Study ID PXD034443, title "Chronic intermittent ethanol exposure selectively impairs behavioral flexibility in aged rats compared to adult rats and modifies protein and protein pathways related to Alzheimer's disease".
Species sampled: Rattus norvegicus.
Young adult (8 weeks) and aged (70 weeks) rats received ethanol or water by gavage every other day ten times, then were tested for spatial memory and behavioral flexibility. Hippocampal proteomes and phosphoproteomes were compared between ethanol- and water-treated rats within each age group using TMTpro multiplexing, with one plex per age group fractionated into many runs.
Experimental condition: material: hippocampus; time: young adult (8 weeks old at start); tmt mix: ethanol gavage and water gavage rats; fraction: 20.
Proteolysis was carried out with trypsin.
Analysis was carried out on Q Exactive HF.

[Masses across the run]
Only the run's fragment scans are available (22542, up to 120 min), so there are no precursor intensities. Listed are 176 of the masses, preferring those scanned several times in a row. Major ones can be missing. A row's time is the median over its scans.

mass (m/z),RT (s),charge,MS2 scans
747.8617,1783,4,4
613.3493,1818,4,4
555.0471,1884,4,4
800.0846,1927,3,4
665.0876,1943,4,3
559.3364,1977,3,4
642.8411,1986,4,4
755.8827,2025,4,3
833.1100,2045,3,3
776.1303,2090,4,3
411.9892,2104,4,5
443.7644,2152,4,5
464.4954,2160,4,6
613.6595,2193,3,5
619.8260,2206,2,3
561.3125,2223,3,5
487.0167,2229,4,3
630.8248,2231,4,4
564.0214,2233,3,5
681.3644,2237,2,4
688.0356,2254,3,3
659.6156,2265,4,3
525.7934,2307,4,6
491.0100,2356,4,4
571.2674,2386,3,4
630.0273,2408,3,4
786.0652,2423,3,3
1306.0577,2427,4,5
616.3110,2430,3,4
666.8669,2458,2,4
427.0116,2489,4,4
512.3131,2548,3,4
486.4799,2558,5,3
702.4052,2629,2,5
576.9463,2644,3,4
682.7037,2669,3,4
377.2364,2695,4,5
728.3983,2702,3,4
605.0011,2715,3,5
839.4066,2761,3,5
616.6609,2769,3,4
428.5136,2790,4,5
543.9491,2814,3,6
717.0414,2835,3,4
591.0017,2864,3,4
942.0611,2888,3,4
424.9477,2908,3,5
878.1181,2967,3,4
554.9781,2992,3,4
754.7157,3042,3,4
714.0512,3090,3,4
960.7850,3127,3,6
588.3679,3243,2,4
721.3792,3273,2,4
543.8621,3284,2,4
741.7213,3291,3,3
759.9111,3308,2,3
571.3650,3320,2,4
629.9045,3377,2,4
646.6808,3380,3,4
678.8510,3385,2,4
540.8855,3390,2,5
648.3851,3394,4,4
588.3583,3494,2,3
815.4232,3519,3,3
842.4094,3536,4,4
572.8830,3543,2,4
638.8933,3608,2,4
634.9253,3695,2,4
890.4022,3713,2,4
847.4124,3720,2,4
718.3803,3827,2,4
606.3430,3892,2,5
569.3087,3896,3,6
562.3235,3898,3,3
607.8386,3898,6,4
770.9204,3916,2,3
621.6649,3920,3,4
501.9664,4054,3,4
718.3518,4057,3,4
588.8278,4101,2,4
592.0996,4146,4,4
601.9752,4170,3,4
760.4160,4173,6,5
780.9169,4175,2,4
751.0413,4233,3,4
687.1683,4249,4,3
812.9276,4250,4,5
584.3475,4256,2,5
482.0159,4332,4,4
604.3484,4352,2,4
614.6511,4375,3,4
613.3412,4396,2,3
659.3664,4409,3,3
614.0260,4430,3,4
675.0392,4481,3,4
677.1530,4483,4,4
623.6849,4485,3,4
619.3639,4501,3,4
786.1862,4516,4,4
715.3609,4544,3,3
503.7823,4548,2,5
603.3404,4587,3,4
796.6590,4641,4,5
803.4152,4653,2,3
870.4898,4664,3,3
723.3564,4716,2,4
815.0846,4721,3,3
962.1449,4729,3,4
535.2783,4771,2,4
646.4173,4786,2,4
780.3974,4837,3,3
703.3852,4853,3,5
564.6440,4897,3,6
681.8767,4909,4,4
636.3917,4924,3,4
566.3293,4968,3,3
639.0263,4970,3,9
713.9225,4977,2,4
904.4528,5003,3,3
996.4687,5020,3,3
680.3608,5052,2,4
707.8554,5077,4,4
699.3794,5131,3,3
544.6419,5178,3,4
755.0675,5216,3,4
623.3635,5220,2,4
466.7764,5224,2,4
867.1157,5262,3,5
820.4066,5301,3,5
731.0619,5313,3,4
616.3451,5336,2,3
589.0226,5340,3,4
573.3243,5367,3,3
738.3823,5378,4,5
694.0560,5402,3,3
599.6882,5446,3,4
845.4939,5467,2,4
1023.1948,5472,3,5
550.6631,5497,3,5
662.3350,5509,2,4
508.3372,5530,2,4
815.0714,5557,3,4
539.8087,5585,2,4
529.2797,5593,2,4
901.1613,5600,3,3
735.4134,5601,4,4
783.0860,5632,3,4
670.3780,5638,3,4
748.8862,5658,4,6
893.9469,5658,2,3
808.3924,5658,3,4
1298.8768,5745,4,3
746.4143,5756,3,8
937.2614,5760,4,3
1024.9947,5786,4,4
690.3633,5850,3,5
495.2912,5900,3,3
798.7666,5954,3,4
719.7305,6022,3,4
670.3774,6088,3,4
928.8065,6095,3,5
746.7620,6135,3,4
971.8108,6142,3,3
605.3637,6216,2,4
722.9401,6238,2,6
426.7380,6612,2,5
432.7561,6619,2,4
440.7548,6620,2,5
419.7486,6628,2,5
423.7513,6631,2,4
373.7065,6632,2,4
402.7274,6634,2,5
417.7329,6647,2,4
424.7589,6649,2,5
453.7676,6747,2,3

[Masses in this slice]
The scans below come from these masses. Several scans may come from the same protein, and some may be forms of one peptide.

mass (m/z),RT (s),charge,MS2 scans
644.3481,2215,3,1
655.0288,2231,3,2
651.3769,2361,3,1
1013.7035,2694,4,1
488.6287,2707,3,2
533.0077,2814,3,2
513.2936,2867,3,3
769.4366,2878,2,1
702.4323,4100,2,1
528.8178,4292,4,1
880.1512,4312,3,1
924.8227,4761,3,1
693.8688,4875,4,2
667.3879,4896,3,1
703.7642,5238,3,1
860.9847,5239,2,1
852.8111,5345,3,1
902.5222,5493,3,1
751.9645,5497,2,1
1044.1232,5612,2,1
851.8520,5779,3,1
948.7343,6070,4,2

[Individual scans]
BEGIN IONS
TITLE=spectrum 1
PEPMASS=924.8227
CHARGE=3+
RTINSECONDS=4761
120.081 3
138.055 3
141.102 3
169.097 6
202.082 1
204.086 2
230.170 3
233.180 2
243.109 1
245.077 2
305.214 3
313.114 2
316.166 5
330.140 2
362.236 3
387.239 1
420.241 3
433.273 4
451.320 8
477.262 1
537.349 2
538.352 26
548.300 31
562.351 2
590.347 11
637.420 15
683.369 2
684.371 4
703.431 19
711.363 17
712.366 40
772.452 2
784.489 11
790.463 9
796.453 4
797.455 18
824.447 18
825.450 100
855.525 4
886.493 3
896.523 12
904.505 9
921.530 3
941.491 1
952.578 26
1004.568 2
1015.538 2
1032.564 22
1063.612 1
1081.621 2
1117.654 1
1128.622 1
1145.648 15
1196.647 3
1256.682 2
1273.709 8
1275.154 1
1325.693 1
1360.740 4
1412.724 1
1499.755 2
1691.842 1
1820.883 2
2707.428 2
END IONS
Putative IDs:
#1 (tmtpro)-N(deam)GLLSNQLQSSEDEPAFVSK(tmtpro) (confidence 99%)
Protein: A-type voltage-gated potassium channel KCND2 (Kcnd2, Q63881)
Fragment matches: 952.578 [y6], 538.352 [y2], 1032.564 [b7], 703.431 [b4], 637.420 [y3], 1145.648 [b8], 590.347 [b3], 784.489 [y4], 904.505 [b6], 790.463 [b5], 1273.709 [b9], 451.320 [y1], 169.097 [internal PA], 316.166 [internal PAF], 855.525 [y5], 1360.740 [b10], 120.081 [immonium F], 305.214 [tag ion], 1196.647 [y8], 141.102 [internal PA-CO], 420.241 [b1], 886.493 [b6-H2O], 772.452 [b5-H2O], 1081.621 [y7], 1820.883 [b14], 1004.568 [a7], 562.351 [a3], 1499.755 [y11], 1015.538 [b7-NH3], 245.077 [internal ED], 330.140 [internal SNQ], 1256.682 [b9-NH3], 477.262 [b2], 1063.612 [y7-H2O], 1691.842 [b13], 1412.724 [y10], 1128.622 [b8-NH3], 243.109 [internal NQ], 1117.654 [a8], 1325.693 [y9], 202.082 [internal SN]

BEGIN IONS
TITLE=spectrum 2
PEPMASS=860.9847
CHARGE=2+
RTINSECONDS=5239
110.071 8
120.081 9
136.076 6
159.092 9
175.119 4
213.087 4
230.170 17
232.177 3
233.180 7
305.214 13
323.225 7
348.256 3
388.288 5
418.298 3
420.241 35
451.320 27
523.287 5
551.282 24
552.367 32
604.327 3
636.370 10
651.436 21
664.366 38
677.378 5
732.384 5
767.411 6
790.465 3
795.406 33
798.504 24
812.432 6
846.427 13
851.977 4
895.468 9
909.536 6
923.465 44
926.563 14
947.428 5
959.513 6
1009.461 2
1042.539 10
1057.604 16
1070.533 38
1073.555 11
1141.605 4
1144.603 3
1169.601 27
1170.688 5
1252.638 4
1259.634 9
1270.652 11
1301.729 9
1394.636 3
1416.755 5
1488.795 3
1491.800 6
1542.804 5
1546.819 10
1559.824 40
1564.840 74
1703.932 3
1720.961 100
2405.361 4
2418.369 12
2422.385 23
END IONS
Putative IDs:
#1 (tmtpro)-DMLMQFVTK(tmtpro) (confidence 99%)
Protein: Dynamin-1 (Dnm1, P21575)
Fragment matches: 1720.961 [precursor], 923.465 [b5], 1070.533 [b6], 664.366 [b3], 420.241 [b1], 795.406 [b4], 552.367 [y2], 451.320 [y1], 1169.601 [b7], 551.282 [b2], 798.504 [y4], 651.436 [y3], 1057.604 [y6], 926.563 [y5], 305.214 [tag ion], 1270.652 [b8], 636.370 [a3], 1042.539 [a6], 1301.729 [y8], 120.081 [immonium F], 895.468 [a5], 767.411 [a4], 909.536 [y5-NH3], 1170.688 [y7], 523.287 [a2], 1141.605 [a7], 1252.638 [b8-H2O], 851.977 [precursor-H2O 2+]

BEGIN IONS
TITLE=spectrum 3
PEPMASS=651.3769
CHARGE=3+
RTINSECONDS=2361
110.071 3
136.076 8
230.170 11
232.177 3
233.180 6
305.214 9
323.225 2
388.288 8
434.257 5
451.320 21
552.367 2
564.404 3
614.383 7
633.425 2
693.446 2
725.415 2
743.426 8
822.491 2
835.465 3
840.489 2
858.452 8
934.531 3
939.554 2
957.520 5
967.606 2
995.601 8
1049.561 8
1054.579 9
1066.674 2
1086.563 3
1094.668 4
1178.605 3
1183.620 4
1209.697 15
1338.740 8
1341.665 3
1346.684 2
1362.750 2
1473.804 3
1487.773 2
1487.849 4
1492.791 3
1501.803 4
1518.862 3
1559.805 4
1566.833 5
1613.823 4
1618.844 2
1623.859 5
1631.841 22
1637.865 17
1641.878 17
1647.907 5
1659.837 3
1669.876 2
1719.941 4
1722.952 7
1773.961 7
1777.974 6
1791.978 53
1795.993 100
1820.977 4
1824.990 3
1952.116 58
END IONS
Putative IDs:
#1 (tmtpro)-EK(tmtpro)EVDEYK(tmtpro) (confidence 99%)
Protein: Dynamin-1 (Dnm1, P21575)
Fragment matches: 1952.116 [precursor], 451.320 [y1], 1209.697 [b5], 305.214 [tag ion], 743.426 [y3], 1338.740 [b6], 136.076 [immonium Y], 858.452 [y4], 995.601 [b3], 614.383 [y2], 434.257 [b1], 957.520 [y5], 1094.668 [b4], 1501.803 [b7], 1086.563 [y6], 1518.862 [y7], 1473.804 [a7], 725.415 [y3-H2O], 967.606 [a3], 1066.674 [a4]

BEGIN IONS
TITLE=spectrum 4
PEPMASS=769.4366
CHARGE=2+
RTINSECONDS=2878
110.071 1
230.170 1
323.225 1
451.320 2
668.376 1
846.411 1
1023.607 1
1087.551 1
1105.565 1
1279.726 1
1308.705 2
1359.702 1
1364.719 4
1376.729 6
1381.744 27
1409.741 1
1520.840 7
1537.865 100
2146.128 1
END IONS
Putative IDs:
#1 RNEFLGELQK(tmtpro) (confidence 60%)
Protein: Septin-11 (Septin11, B3GNI6), if the peptide is right
Fragment matches: 1537.865 [precursor], 1381.744 [y9], 1364.719 [y9-NH3], 451.320 [y1], 1087.551 [b9], 846.411 [b7]

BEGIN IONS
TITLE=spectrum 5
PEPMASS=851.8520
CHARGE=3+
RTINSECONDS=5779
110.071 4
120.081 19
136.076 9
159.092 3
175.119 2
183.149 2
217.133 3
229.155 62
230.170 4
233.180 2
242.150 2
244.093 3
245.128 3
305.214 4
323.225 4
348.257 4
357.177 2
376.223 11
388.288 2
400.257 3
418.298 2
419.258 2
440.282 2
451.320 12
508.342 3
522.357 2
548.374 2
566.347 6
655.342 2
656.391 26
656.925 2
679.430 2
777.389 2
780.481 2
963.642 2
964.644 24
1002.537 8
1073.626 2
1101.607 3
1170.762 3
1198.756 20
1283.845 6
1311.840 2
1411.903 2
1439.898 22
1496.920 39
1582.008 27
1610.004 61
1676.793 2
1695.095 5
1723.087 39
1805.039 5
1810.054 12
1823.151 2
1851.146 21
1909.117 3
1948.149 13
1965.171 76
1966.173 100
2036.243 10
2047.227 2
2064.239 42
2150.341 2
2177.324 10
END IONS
Putative IDs:
#1 (tmtpro)-NLK(tmtpro)PHIQGIIQDVIFPL (confidence 99%)
Protein: Importin 7 (Predicted), isoform CRA_c (Ipo7, A6I801)
Fragment matches: 1966.173 [b12], 229.155 [y2], 1610.004 [b9], 1723.087 [b10], 1496.920 [b8], 1582.008 [a9], 964.644 [b3], 1439.898 [b7], 1851.146 [b11], 1198.756 [b5], 120.081 [immonium F], 1948.149 [b12-H2O], 376.223 [y3], 1283.845 [a6], 1695.095 [a10], 305.214 [tag ion], 110.071 [immonium H], 217.133 [internal FP-CO], 245.128 [internal FP], 1170.762 [a5], 244.093 [internal QD], 1823.151 [a11], 357.177 [internal IQD], 1411.903 [a7], 1311.840 [b6], 2047.227 [b13-H2O], 242.150 [internal IQ], 419.258 [b1]

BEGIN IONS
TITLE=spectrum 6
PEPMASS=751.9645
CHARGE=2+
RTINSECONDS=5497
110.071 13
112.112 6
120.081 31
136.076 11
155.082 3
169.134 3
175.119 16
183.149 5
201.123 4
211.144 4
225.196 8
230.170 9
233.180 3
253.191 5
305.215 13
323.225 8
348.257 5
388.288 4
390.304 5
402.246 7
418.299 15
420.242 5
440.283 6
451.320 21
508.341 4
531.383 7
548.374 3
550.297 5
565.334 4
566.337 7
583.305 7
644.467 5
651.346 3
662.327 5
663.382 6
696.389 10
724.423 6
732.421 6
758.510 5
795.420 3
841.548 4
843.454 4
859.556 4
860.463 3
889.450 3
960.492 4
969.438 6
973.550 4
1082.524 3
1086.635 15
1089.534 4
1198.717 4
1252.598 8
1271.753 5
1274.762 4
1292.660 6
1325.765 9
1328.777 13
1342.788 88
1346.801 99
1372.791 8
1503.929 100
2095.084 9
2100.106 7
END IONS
Putative IDs:
#1 (tmtpro)-LLLNTLENLR (confidence 90%)
Protein: Importin 7 (Predicted), isoform CRA_c (Ipo7, A6I801)
Fragment matches: 175.119 [y1], 418.299 [b1], 305.215 [tag ion], 531.383 [b2], 402.246 [y3], 644.467 [b3], 390.304 [a1], 758.510 [b4], 859.556 [b5], 841.548 [b5-H2O]

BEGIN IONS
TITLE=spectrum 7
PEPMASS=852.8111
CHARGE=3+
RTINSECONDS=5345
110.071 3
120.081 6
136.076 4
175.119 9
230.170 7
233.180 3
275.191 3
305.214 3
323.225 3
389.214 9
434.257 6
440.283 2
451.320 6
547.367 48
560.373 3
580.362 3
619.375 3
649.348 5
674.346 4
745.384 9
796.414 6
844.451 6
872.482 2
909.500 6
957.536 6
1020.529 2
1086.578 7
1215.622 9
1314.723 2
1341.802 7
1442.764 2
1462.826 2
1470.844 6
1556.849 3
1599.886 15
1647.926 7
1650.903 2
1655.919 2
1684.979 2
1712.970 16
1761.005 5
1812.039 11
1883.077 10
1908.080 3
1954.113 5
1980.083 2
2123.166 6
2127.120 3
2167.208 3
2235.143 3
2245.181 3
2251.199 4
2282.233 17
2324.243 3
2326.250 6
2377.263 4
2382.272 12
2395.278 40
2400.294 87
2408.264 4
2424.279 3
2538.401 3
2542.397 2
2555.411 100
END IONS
Putative IDs:
#1 (tmtpro)-ESQFLK(tmtpro)EELVAAVDDVR (confidence 99%)
Protein: Catenin alpha-1 (Ctnna1, Q5U302)
Fragment matches: 1712.970 [b9], 1599.886 [b8], 1812.039 [b10], 1883.077 [b11], 1215.622 [y11], 745.384 [y7], 175.119 [y1], 389.214 [y3], 1341.802 [b6], 1647.926 [y12], 1086.578 [y10], 844.451 [y8], 2123.166 [y16], 120.081 [immonium F], 957.536 [y9], 1470.844 [b7], 796.414 [b4], 434.257 [b1], 909.500 [b5], 1954.113 [b12], 649.348 [b3], 1761.005 [y13], 674.346 [y6], 305.214 [tag ion], 1908.080 [y14], 1684.979 [a9]

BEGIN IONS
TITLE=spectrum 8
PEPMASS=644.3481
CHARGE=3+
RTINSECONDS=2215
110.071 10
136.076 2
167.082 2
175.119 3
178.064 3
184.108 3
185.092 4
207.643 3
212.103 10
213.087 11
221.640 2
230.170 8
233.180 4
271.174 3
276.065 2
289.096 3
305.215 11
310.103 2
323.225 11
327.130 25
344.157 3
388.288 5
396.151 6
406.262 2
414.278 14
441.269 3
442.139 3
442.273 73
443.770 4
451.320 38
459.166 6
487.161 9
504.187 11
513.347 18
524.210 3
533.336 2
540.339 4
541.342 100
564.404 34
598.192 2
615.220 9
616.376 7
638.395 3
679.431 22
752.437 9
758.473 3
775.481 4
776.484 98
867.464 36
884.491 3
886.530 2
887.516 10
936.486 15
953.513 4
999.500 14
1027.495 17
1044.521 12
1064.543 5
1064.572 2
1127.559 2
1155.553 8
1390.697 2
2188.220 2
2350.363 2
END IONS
Putative IDs:
#1 (tmtpro)-HVPNDC(cam)QPDLK(tmtpro) (confidence 99%)
Protein: Beta-chimaerin (Chn2, Q03070)
Fragment matches: 541.342 [b2], 776.484 [y4], 442.273 [b1], 451.320 [y1], 867.464 [b5], 564.404 [y2], 327.130 [internal PND], 679.431 [y3], 513.347 [a2], 1027.495 [b6], 999.500 [a6], 414.278 [a1], 305.215 [tag ion], 213.087 [internal PD], 212.103 [internal PN], 110.071 [immonium H], 887.516 [y5-NH3], 752.437 [b4], 487.161 [internal PNDC(cam)], 615.220 [internal PNDC(cam)Q], 1155.553 [b7], 443.770 [y5-H2O 2+], 185.092 [internal PD-CO], 758.473 [y4-H2O], 271.174 [b2 2+], 638.395 [b3], 184.108 [internal PN-CO], 289.096 [internal C(cam)Q], 886.530 [y5-H2O], 1390.697 [y9], 221.640 [b1 2+], 276.065 [internal DC(cam)], 1064.572 [y6], 1127.559 [a7]

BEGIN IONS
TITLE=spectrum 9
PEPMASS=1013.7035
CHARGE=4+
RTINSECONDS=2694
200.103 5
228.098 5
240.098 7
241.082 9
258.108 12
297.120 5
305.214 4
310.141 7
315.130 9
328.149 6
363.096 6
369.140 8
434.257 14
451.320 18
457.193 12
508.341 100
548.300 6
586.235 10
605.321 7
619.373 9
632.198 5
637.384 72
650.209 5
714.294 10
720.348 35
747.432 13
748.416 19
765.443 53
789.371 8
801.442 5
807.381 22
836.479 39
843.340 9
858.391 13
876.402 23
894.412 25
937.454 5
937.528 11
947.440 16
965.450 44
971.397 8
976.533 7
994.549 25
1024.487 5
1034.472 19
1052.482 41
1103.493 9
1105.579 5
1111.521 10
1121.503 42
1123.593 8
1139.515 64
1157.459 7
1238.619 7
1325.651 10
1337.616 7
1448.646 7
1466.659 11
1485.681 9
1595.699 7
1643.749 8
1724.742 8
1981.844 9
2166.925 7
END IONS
Putative IDs:
#1 (tmtpro)-EGGGDSSASSPTEEEQEQGEISAC(cam)SDEGTAQEGK(tmtpro) (confidence 99%)
Protein: MARCKS-related protein (Marcksl1, Q9EPH2)
Fragment matches: 508.341 [y2], 637.384 [y3], 1139.515 [b10], 765.443 [y4], 965.450 [b8], 1121.503 [b10-H2O], 1052.482 [b9], 836.479 [y5], 720.348 [b5], 994.549 [y7], 894.412 [b7], 876.402 [b7-H2O], 807.381 [b6], 748.416 [y4-NH3], 1034.472 [b9-H2O], 451.320 [y1], 947.440 [b8-H2O], 434.257 [b1], 747.432 [y4-H2O], 258.108 [internal EQ], 457.193 [internal PTEE], 937.528 [y6], 1466.659 [b13], 586.235 [internal PTEEE], 714.294 [internal PTEEEQ], 1325.651 [y10], 1111.521 [a10], 619.373 [y3-H2O], 1485.681 [y11], 315.130 [internal EQG], 1981.844 [b17], 1123.593 [y8], 1643.749 [y13], 789.371 [b6-H2O], 1724.742 [b15], 605.321 [b4], 240.098 [internal EQ-H2O], 1448.646 [b13-H2O], 310.141 [internal PTE-H2O], 976.533 [y7-H2O], 1337.616 [b12], 1595.699 [b14], 2166.925 [b19], 1238.619 [y9], 363.096 [internal C(cam)SD], 328.149 [internal PTE], 548.300 [b3], 1024.487 [a9], 937.454 [a8], 1105.579 [y8-H2O], 297.120 [internal EQG-H2O], 200.103 [internal AQ], 305.214 [tag ion]

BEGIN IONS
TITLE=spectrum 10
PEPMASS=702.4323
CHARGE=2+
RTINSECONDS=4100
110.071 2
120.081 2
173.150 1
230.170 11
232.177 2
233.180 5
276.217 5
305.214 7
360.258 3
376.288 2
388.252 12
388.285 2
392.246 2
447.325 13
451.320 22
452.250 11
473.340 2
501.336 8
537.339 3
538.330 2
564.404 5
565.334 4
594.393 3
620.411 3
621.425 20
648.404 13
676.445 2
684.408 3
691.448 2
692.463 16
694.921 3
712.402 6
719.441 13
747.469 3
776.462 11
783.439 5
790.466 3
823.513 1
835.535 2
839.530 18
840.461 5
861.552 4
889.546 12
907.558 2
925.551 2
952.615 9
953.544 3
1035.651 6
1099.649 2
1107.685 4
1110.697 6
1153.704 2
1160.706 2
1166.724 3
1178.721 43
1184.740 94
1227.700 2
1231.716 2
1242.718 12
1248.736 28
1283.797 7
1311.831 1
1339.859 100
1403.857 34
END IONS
Putative IDs:
#1 (tmtpro)-M(ox)IFAGIK(tmtpro) (confidence 99%)
Protein: Cytochrome c, somatic (Cycs, P62898) (or a close relative)
Fragment matches: 1403.857 [precursor], 451.320 [y1], 621.425 [y3], 839.530 [y5], 692.463 [y4], 719.441 [b4-CH4SO], 648.404 [b3-CH4SO], 889.546 [b6-CH4SO], 776.462 [b5-CH4SO], 452.250 [b1], 952.615 [y6], 501.336 [b2-CH4SO], 305.214 [tag ion], 712.402 [b3], 783.439 [b4], 840.461 [b5], 564.404 [y2], 565.334 [b2], 537.339 [a2], 953.544 [b6], 684.408 [a3], 120.081 [immonium F], 925.551 [a6]

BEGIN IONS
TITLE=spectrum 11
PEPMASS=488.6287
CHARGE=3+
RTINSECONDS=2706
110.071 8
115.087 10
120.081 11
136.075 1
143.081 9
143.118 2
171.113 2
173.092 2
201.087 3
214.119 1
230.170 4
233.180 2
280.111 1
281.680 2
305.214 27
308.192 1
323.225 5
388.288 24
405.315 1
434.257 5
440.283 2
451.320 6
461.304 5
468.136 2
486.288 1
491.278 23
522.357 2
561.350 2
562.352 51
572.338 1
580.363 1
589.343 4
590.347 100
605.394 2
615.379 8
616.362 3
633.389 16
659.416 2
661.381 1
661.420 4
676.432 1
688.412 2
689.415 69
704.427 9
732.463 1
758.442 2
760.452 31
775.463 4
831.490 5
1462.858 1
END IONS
Putative IDs:
#1 (tmtpro)-SAVPPQEK(tmtpro) (confidence 90%)
Protein: Calpastatin (Cast, P27321)
Fragment matches: 562.352 [b3], 305.214 [tag ion], 451.320 [y1], 659.416 [b4], 281.680 [y2-H2O 2+], 580.363 [y2]

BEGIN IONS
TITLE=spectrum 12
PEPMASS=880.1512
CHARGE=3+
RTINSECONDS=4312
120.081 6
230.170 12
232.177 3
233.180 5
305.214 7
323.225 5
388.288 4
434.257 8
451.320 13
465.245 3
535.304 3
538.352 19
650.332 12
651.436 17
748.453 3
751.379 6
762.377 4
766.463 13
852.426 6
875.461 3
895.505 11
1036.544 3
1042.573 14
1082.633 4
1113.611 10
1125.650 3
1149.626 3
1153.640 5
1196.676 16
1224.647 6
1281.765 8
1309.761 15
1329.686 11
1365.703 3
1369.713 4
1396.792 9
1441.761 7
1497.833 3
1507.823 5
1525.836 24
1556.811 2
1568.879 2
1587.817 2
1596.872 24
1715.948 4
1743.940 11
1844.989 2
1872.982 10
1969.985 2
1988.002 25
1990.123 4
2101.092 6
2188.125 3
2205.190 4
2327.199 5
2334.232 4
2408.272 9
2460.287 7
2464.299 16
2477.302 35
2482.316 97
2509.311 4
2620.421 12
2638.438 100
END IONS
Putative IDs:
#1 (tmtpro)-ETDK(tmtpro)NISEAFEDLSK(tmtpro) (confidence 99%)
Protein: Vacuolar protein-sorting-associated protein 36 (Vps36, P0C0A2)
Fragment matches: 2638.438 [precursor], 1988.002 [b12], 1525.836 [b8], 1596.872 [b9], 538.352 [y2], 651.436 [y3], 1196.676 [b5], 1309.761 [b6], 1042.573 [y6], 451.320 [y1], 766.463 [y4], 650.332 [b3], 895.505 [y5], 1743.940 [b10], 1329.686 [y9], 1113.611 [y7], 1872.982 [b11], 1396.792 [b7], 1281.765 [a6], 434.257 [b1], 305.214 [tag ion], 2101.092 [b13], 120.081 [immonium F], 1224.647 [y8-H2O], 1507.823 [b8-H2O], 1715.948 [a10], 2205.190 [y14], 1082.633 [b4], 1497.833 [a8], 2188.125 [b14], 535.304 [b2], 748.453 [y4-H2O], 1844.989 [a11], 1556.811 [y11], 1568.879 [a9], 1969.985 [b12-H2O]

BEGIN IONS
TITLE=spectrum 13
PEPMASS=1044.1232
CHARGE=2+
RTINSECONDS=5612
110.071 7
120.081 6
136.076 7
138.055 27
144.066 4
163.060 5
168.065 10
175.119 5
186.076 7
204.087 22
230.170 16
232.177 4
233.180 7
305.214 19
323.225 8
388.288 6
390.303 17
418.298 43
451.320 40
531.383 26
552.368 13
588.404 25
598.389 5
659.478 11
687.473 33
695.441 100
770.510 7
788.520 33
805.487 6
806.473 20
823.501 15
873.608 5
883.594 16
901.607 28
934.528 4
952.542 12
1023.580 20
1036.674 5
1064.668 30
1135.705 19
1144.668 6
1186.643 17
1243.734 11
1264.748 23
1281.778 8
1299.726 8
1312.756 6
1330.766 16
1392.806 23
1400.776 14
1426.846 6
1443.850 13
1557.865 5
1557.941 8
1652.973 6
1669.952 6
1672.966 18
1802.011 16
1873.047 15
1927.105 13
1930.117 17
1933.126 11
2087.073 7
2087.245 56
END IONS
Putative IDs:
#1 (tmtpro)-LLGVTLYAEQPFK(tmtpro) (confidence 99%)
Protein: Mitochondrial intermediate peptidase (Mipep, Q01992)
Fragment matches: 695.441 [y3], 2087.245 [precursor], 418.298 [b1], 451.320 [y1], 687.473 [b4], 788.520 [b5], 1064.668 [b7], 901.607 [b6], 531.383 [b2], 588.404 [b3], 1392.806 [b10], 1264.748 [b9], 806.473 [y4-NH3], 1023.580 [y6], 1135.705 [b8], 305.214 [tag ion], 390.303 [a1], 1186.643 [y7], 883.594 [b6-H2O], 823.501 [y4], 1400.776 [y9], 952.542 [y5], 659.478 [a4], 1299.726 [y8], 136.076 [immonium Y], 770.510 [b5-H2O], 120.081 [immonium F], 1669.952 [y12], 805.487 [y4-H2O], 1036.674 [a7], 598.389 [y2], 873.608 [a6], 934.528 [y5-H2O]

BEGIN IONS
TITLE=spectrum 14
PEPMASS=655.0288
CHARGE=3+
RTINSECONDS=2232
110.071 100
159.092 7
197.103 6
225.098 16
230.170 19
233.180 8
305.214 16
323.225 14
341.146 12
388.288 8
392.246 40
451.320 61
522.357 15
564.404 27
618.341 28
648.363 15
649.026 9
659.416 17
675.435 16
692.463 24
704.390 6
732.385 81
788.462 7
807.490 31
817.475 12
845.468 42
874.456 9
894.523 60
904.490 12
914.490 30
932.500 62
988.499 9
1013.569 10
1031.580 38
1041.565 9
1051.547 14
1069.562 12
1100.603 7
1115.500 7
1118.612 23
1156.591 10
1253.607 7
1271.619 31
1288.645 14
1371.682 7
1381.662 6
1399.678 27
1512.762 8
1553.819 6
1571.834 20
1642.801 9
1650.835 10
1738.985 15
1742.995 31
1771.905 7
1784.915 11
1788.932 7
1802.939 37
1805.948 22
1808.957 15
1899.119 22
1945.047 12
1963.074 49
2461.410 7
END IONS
Putative IDs:
#1 (tmtpro)-SPENISHSDQLK(tmtpro) (confidence 99%)
Protein: Cyclin-dependent kinase-like 5 (Cdkl5, A0ABK0LP10)
Fragment matches: 110.071 [immonium H], 732.385 [b4], 932.500 [b6], 451.320 [y1], 894.523 [y5], 1963.074 [precursor], 845.468 [b5], 392.246 [b1], 1031.580 [y6], 807.490 [y4], 1271.619 [b9], 914.490 [b6-H2O], 618.341 [b3], 564.404 [y2], 1399.678 [b10], 692.463 [y3], 1118.612 [y7], 1571.834 [y11], 675.435 [y3-NH3], 225.098 [internal SH], 305.214 [tag ion], 1051.547 [b7-H2O], 1069.562 [b7], 817.475 [a5], 341.146 [internal PEN], 1013.569 [y6-H2O], 1156.591 [b8], 649.026 [precursor-H2O 3+], 1041.565 [a7], 1512.762 [b11], 1371.682 [a10], 1253.607 [b9-H2O], 1100.603 [y7-H2O], 1381.662 [b10-H2O], 1553.819 [y11-H2O], 197.103 [internal SH-CO], 704.390 [a4]

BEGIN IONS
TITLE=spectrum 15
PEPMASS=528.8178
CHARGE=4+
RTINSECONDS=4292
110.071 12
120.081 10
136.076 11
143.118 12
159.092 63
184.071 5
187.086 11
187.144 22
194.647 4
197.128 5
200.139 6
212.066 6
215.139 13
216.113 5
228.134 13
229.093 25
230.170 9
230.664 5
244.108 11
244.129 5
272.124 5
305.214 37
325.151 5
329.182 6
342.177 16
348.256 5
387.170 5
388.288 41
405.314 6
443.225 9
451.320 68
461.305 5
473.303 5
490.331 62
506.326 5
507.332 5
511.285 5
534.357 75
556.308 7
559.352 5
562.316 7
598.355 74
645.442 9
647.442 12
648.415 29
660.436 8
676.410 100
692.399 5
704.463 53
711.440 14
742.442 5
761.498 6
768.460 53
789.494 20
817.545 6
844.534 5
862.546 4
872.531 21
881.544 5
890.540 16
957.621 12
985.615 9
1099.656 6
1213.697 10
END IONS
Putative IDs:
#1 K(tmtpro)GWLTINNIGIM(ox)K(tmtpro) (confidence 80%)
#2 (tmtpro)-KGWLTINNIGIM(ox)K(tmtpro) (confidence 15%)
The fragments leave the site open.
Protein: Dynamin-1 (Dnm1, P21575)
Fragment matches under the best match: 676.410 [b3], 534.357 [y2-CH4SO], 598.355 [y2], 451.320 [y1], 159.092 [immonium W], 490.331 [b2], 704.463 [y4-CH4SO], 768.460 [y4], 305.214 [tag ion], 648.415 [a3], 229.093 [internal NN], 187.144 [internal LT-CO], 872.531 [b5-H2O], 789.494 [b4], 342.177 [internal INN], 890.540 [b5], 711.440 [y3], 215.139 [internal LT], 228.134 [internal IN], 647.442 [y3-CH4SO], 244.108 [internal GW], 1213.697 [b8-H2O], 985.615 [b6-H2O], 443.225 [internal TINN], 405.314 [a1], 329.182 [internal TIN], 761.498 [a4], 200.139 [internal IN-CO], 817.545 [y5-CH4SO], 1099.656 [b7-H2O], 197.128 [internal LT-H2O], 473.303 [b2-NH3], 216.113 [internal GW-CO], 881.544 [y5], 862.546 [a5]

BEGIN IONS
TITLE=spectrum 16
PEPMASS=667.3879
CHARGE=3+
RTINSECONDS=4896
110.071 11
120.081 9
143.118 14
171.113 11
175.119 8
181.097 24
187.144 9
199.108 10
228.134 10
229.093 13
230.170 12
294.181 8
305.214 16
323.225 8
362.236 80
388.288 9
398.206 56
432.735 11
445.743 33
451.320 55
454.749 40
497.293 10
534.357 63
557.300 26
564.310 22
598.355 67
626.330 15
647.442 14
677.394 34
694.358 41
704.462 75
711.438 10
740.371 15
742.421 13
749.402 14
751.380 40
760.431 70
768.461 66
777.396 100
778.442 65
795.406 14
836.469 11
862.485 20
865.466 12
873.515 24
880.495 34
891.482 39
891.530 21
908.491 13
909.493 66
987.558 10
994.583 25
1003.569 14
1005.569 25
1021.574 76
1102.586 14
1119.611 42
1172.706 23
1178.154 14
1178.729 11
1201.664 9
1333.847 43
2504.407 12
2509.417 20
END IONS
Putative IDs:
#1 (tmtpro)-GW(ox)LTINNIGIM(ox)K(tmtpro) (confidence 90%)
Protein: Dynamin-1 (Dnm1, P21575)
Fragment matches: 362.236 [b1], 704.462 [y4-CH4SO], 760.431 [b4-H2O], 598.355 [y2], 768.461 [y4], 778.442 [b4], 534.357 [y2-CH4SO], 451.320 [y1], 1119.611 [b7], 677.394 [b3], 1005.569 [b6], 873.515 [b5-H2O], 564.310 [b2], 891.530 [b5], 305.214 [tag ion], 647.442 [y3-CH4SO], 1102.586 [b7-NH3], 711.438 [y3], 987.558 [b6-H2O]

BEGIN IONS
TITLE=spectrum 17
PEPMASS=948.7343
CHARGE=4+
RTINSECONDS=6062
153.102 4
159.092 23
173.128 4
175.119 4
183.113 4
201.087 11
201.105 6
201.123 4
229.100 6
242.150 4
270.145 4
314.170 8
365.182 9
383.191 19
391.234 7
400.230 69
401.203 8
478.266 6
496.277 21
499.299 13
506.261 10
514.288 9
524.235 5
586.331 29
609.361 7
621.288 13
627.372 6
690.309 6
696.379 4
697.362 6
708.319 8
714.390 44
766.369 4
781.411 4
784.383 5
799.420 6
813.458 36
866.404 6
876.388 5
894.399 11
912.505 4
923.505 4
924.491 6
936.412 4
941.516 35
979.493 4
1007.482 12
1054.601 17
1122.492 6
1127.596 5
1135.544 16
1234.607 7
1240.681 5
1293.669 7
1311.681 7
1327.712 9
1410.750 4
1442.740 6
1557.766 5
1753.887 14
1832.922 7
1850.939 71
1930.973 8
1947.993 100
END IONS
Putative IDs:
#1 EALSIIGDINTTTVSTPMPPPVDDSWLQVQSVPAGR (confidence 99%)
Protein: Dynamin-1 (Dnm1, P21575)
Fragment matches: 1947.993 [y18], 1850.939 [y17], 400.230 [y4], 714.390 [y7], 813.458 [y8], 941.516 [y9], 586.331 [y6], 159.092 [immonium W], 496.277 [b5-H2O], 383.191 [b4-H2O], 1054.601 [y10], 1753.887 [y16], 621.288 [internal PPPVDD], 499.299 [y5], 201.087 [b2], 506.261 [internal PPPVD], 514.288 [b5], 1327.712 [y12], 1930.973 [y18-NH3], 401.203 [b4], 314.170 [b3], 1311.681 [b13-H2O], 609.361 [b6-H2O], 391.234 [internal PPPV], 1832.922 [y17-H2O], 697.362 [y7-NH3], 201.105 [internal PM-CO], 627.372 [b6], 1442.740 [y13], 799.420 [b8], 229.100 [internal PM], 924.491 [y9-NH3], 524.235 [internal PPVDD], 1240.681 [y11], 1127.596 [b11], 1557.766 [y14], 173.128 [internal LS-CO], 781.411 [b8-H2O], 201.123 [internal LS], 175.119 [y1], 923.505 [y9-H2O], 696.379 [y7-H2O], 183.113 [internal LS-H2O], 242.150 [internal LQ], 1410.750 [b14-H2O], 912.505 [b9]

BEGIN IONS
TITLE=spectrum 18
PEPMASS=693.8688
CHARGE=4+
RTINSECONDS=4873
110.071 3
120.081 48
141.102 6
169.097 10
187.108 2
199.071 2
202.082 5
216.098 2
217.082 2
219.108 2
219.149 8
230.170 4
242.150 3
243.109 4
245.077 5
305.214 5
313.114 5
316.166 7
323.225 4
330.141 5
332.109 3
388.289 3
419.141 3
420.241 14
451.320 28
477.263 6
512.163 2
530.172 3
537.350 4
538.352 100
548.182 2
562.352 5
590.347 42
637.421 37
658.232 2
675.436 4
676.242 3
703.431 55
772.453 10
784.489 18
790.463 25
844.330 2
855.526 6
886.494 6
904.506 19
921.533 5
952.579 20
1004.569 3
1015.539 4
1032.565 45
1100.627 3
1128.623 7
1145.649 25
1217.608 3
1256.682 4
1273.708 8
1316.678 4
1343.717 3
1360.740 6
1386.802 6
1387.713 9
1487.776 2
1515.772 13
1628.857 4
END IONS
Same neutral mass as scan 1, at another charge, but 2 min later. The peaks in common include scan 1's b9, b10, y1, y2, y3, y4, y5 and y6.
Putative IDs:
#1 (tmtpro)-N(deam)GLLSNQLQSSEDEPAFVSK(tmtpro) (confidence 99%)
Protein: A-type voltage-gated potassium channel KCND2 (Kcnd2, Q63881)
Fragment matches: 538.352 [y2], 703.431 [b4], 120.081 [immonium F], 1032.565 [b7], 590.347 [b3], 637.421 [y3], 451.320 [y1], 790.463 [b5], 1145.649 [b8], 952.579 [y6], 904.506 [b6], 784.489 [y4], 420.241 [b1], 169.097 [internal PA], 772.453 [b5-H2O], 1273.708 [b9], 316.166 [internal PAF], 1128.623 [b8-NH3], 141.102 [internal PA-CO], 886.494 [b6-H2O], 855.526 [y5], 1360.740 [b10], 477.263 [b2], 202.082 [internal SN], 245.077 [internal ED], 562.352 [a3], 305.214 [tag ion], 330.141 [internal SNQ], 1256.682 [b9-NH3], 675.436 [a4], 243.109 [internal NQ], 1015.539 [b7-NH3], 332.109 [internal SED], 1004.569 [a7], 419.141 [internal SSED], 242.150 [internal QL], 1343.717 [b10-NH3], 217.082 [internal SE], 199.071 [internal SE-H2O], 187.108 [internal VS], 216.098 [internal QS]

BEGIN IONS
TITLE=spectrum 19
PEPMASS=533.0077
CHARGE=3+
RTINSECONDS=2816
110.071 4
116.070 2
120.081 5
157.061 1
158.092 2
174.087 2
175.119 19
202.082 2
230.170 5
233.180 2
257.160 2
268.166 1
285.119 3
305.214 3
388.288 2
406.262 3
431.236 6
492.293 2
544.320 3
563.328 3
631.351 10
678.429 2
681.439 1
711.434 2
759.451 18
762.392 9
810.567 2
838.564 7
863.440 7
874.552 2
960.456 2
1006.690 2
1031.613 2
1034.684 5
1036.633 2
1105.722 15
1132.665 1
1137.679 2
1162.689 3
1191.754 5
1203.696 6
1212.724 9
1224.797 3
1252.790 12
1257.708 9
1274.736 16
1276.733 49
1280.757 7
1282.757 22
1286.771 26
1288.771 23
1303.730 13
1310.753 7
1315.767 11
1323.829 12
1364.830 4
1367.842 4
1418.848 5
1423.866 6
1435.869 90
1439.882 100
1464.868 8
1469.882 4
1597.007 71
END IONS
Putative IDs:
#1 (tmtpro)-TK(tmtpro)PVAFAVR (confidence 99%)
Protein: Voltage-dependent L-type calcium channel subunit beta-1 (Cacnb1, P54283) (or a close relative)
Fragment matches: 1597.007 [precursor], 175.119 [y1], 759.451 [y7], 1105.722 [b5], 1323.829 [b7], 1252.790 [b6], 838.564 [b2], 1034.684 [b4], 120.081 [immonium F], 1191.754 [y8], 305.214 [tag ion], 563.328 [y5], 406.262 [b1], 1224.797 [a6], 158.092 [y1-NH3], 257.160 [y2-NH3], 1006.690 [a4], 810.567 [a2], 492.293 [y4]

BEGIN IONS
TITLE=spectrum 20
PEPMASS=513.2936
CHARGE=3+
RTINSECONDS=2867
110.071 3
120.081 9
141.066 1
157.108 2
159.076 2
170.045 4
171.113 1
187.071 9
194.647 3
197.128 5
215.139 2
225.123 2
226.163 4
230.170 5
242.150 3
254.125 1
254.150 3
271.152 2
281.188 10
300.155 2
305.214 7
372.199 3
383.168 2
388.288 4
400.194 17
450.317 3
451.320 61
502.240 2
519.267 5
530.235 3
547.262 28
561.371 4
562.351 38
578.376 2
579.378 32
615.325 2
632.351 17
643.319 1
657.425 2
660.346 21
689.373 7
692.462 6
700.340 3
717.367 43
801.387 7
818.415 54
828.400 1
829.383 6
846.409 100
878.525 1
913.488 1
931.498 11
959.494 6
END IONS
Putative IDs:
#1 RNEFLGELQK(tmtpro) (confidence 99%)
Protein: Septin-11 (Septin11, B3GNI6)
Fragment matches: 846.409 [b7], 451.320 [y1], 818.415 [a7], 717.367 [b6], 562.351 [y2-NH3], 579.378 [y2], 547.262 [b4], 660.346 [b5], 632.351 [a5], 400.194 [b3], 931.498 [a8], 120.081 [immonium F], 187.071 [internal GE], 305.214 [tag ion], 689.373 [a6], 959.494 [b8], 692.462 [y3], 829.383 [b7-NH3], 519.267 [a4], 561.371 [y2-H2O], 226.163 [y1 2+], 700.340 [b6-NH3], 372.199 [a3], 242.150 [internal LQ], 530.235 [b4-NH3], 271.152 [b2], 383.168 [b3-NH3], 159.076 [internal GE-CO], 300.155 [internal LGE], 254.125 [b2-NH3], 828.400 [b7-H2O], 643.319 [b5-NH3], 878.525 [y5], 171.113 [internal LG]

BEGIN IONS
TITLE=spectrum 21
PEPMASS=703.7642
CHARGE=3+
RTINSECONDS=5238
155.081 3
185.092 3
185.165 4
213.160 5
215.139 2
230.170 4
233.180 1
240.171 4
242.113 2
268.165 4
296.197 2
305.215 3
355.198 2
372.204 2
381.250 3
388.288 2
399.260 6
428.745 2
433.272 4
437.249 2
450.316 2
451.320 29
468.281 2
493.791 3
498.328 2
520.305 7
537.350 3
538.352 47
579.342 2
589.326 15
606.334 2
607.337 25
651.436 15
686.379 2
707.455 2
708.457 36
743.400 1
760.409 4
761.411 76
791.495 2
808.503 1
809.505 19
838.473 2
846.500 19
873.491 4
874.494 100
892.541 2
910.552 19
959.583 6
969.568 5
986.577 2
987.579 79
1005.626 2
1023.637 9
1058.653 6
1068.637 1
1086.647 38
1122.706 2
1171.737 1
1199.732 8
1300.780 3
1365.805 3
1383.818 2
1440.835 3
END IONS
Putative IDs:
#1 (tmtpro)-GASSPGILVLTTGLSK(tmtpro) (confidence 99%)
Protein: Rho guanine nucleotide exchange factor 7 (Arhgef7, O55043)
Fragment matches: 874.494 [b7], 987.579 [b8], 761.411 [b6], 538.352 [y2], 1086.647 [b9], 708.457 [y4], 451.320 [y1], 607.337 [b4], 846.500 [a7], 910.552 [y6], 809.505 [y5], 589.326 [b4-H2O], 651.436 [y3], 1023.637 [y7], 1199.732 [b10], 520.305 [b3], 959.583 [a8], 1058.653 [a9], 213.160 [internal LV], 969.568 [b8-H2O], 433.272 [b2], 185.165 [internal LV-CO], 268.165 [internal PGI], 185.092 [internal SP], 1300.780 [b11], 1440.835 [b13-H2O], 305.215 [tag ion], 381.250 [internal PGIL], 155.081 [internal PG], 242.113 [internal SPG], 215.139 [internal LT], 1122.706 [y8], 355.198 [internal SPGI], 579.342 [a4], 892.541 [y6-H2O], 1005.626 [y7-H2O], 791.495 [y5-H2O], 686.379 [b5-H2O], 1383.818 [b12-H2O], 1171.737 [a10], 1068.637 [b9-H2O], 743.400 [b6-H2O]

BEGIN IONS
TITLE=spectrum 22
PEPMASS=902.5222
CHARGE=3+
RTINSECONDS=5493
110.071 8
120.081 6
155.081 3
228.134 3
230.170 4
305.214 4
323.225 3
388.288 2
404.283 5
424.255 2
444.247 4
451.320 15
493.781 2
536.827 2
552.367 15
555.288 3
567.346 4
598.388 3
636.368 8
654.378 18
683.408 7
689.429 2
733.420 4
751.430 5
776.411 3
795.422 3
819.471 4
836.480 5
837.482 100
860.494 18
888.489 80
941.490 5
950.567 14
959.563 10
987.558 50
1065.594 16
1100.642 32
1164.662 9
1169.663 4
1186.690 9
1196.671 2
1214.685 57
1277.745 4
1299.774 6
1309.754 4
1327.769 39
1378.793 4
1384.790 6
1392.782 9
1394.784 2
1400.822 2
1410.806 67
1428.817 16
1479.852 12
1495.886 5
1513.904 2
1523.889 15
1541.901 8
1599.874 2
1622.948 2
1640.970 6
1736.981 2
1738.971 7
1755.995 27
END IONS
Putative IDs:
#1 (tmtpro)-VYSPHVLNLTLVDLPGMTK(tmtpro) (confidence 99%)
Protein: Dynamin-1 (Dnm1, P21575)
Fragment matches: 837.482 [y5], 888.489 [b5], 1410.806 [b10-H2O], 1214.685 [b8], 987.558 [b6], 1327.769 [b9], 1100.642 [b7], 1755.995 [b13], 654.378 [b3], 860.494 [a5], 1065.594 [y7], 1428.817 [b10], 451.320 [y1], 1523.889 [b11-H2O], 552.367 [y2], 950.567 [y6], 959.563 [a6], 1164.662 [y8], 1186.690 [a8], 110.071 [immonium H], 1541.901 [b11], 636.368 [b3-H2O], 683.408 [y3], 1738.971 [b13-NH3], 1299.774 [a9], 1640.970 [b12], 404.283 [b1], 751.430 [b4], 567.346 [b2], 1378.793 [y10], 1309.754 [b9-H2O], 1277.745 [y9], 819.471 [y5-H2O], 733.420 [b4-H2O], 305.214 [tag ion], 155.081 [internal PG], 228.134 [internal LN], 1400.822 [a10], 1196.671 [b8-H2O], 1513.904 [a11], 1622.948 [b12-H2O]

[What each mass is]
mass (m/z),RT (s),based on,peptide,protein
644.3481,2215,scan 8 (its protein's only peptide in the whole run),(tmtpro)-HVPNDC(cam)QPDLK(tmtpro),Chn2 (rests on one peptide)
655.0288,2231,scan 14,(tmtpro)-SPENISHSDQLK(tmtpro),Cdkl5
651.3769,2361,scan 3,(tmtpro)-EK(tmtpro)EVDEYK(tmtpro),Dnm1
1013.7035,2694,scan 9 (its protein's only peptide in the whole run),(tmtpro)-EGGGDSSASSPTEEEQEQGEISAC(cam)SDEGTAQEGK(tmtpro),Marcksl1 (rests on one peptide)
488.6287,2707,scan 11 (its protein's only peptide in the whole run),(tmtpro)-SAVPPQEK(tmtpro),Cast (rests on one peptide)
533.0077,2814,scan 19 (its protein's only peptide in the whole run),(tmtpro)-TK(tmtpro)PVAFAVR,Cacnb1 (or a close relative) (rests on one peptide)
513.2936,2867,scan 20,RNEFLGELQK(tmtpro),Septin11
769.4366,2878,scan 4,RNEFLGELQK(tmtpro) (uncertain),"Septin11, if the peptide is right"
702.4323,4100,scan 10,(tmtpro)-M(ox)IFAGIK(tmtpro),Cycs (or a close relative)
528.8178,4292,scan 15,K(tmtpro)GWLTINNIGIM(ox)K(tmtpro) (site uncertain),Dnm1
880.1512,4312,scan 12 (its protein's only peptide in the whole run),(tmtpro)-ETDK(tmtpro)NISEAFEDLSK(tmtpro),Vps36 (rests on one peptide)
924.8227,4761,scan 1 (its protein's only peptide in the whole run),(tmtpro)-N(deam)GLLSNQLQSSEDEPAFVSK(tmtpro),Kcnd2 (rests on one peptide)
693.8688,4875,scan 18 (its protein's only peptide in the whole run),(tmtpro)-N(deam)GLLSNQLQSSEDEPAFVSK(tmtpro),Kcnd2 (rests on one peptide)
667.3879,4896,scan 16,(tmtpro)-GW(ox)LTINNIGIM(ox)K(tmtpro),Dnm1
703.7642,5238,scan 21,(tmtpro)-GASSPGILVLTTGLSK(tmtpro),Arhgef7
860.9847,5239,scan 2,(tmtpro)-DMLMQFVTK(tmtpro),Dnm1
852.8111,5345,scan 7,(tmtpro)-ESQFLK(tmtpro)EELVAAVDDVR,Ctnna1
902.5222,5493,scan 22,(tmtpro)-VYSPHVLNLTLVDLPGMTK(tmtpro),Dnm1
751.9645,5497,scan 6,(tmtpro)-LLLNTLENLR,Ipo7
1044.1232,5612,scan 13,(tmtpro)-LLGVTLYAEQPFK(tmtpro),Mipep
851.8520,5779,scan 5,(tmtpro)-NLK(tmtpro)PHIQGIIQDVIFPL,Ipo7
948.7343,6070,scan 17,EALSIIGDINTTTVSTPMPPPVDDSWLQVQSVPAGR,Dnm1

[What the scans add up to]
- Scans 2, 3, 15, 16, 17 and 22: 6 peptides of Dynamin-1 (Dnm1, P21575). These scans cover residues 124-142, 158-166, 308-315, 523-535 and 737-772 of its 864 residues.
- Scans 5 and 6: 2 peptides of Importin 7 (Predicted), isoform CRA_c (Ipo7, A6I801). These scans cover residues 341-357 and 796-805 of its 1038 residues.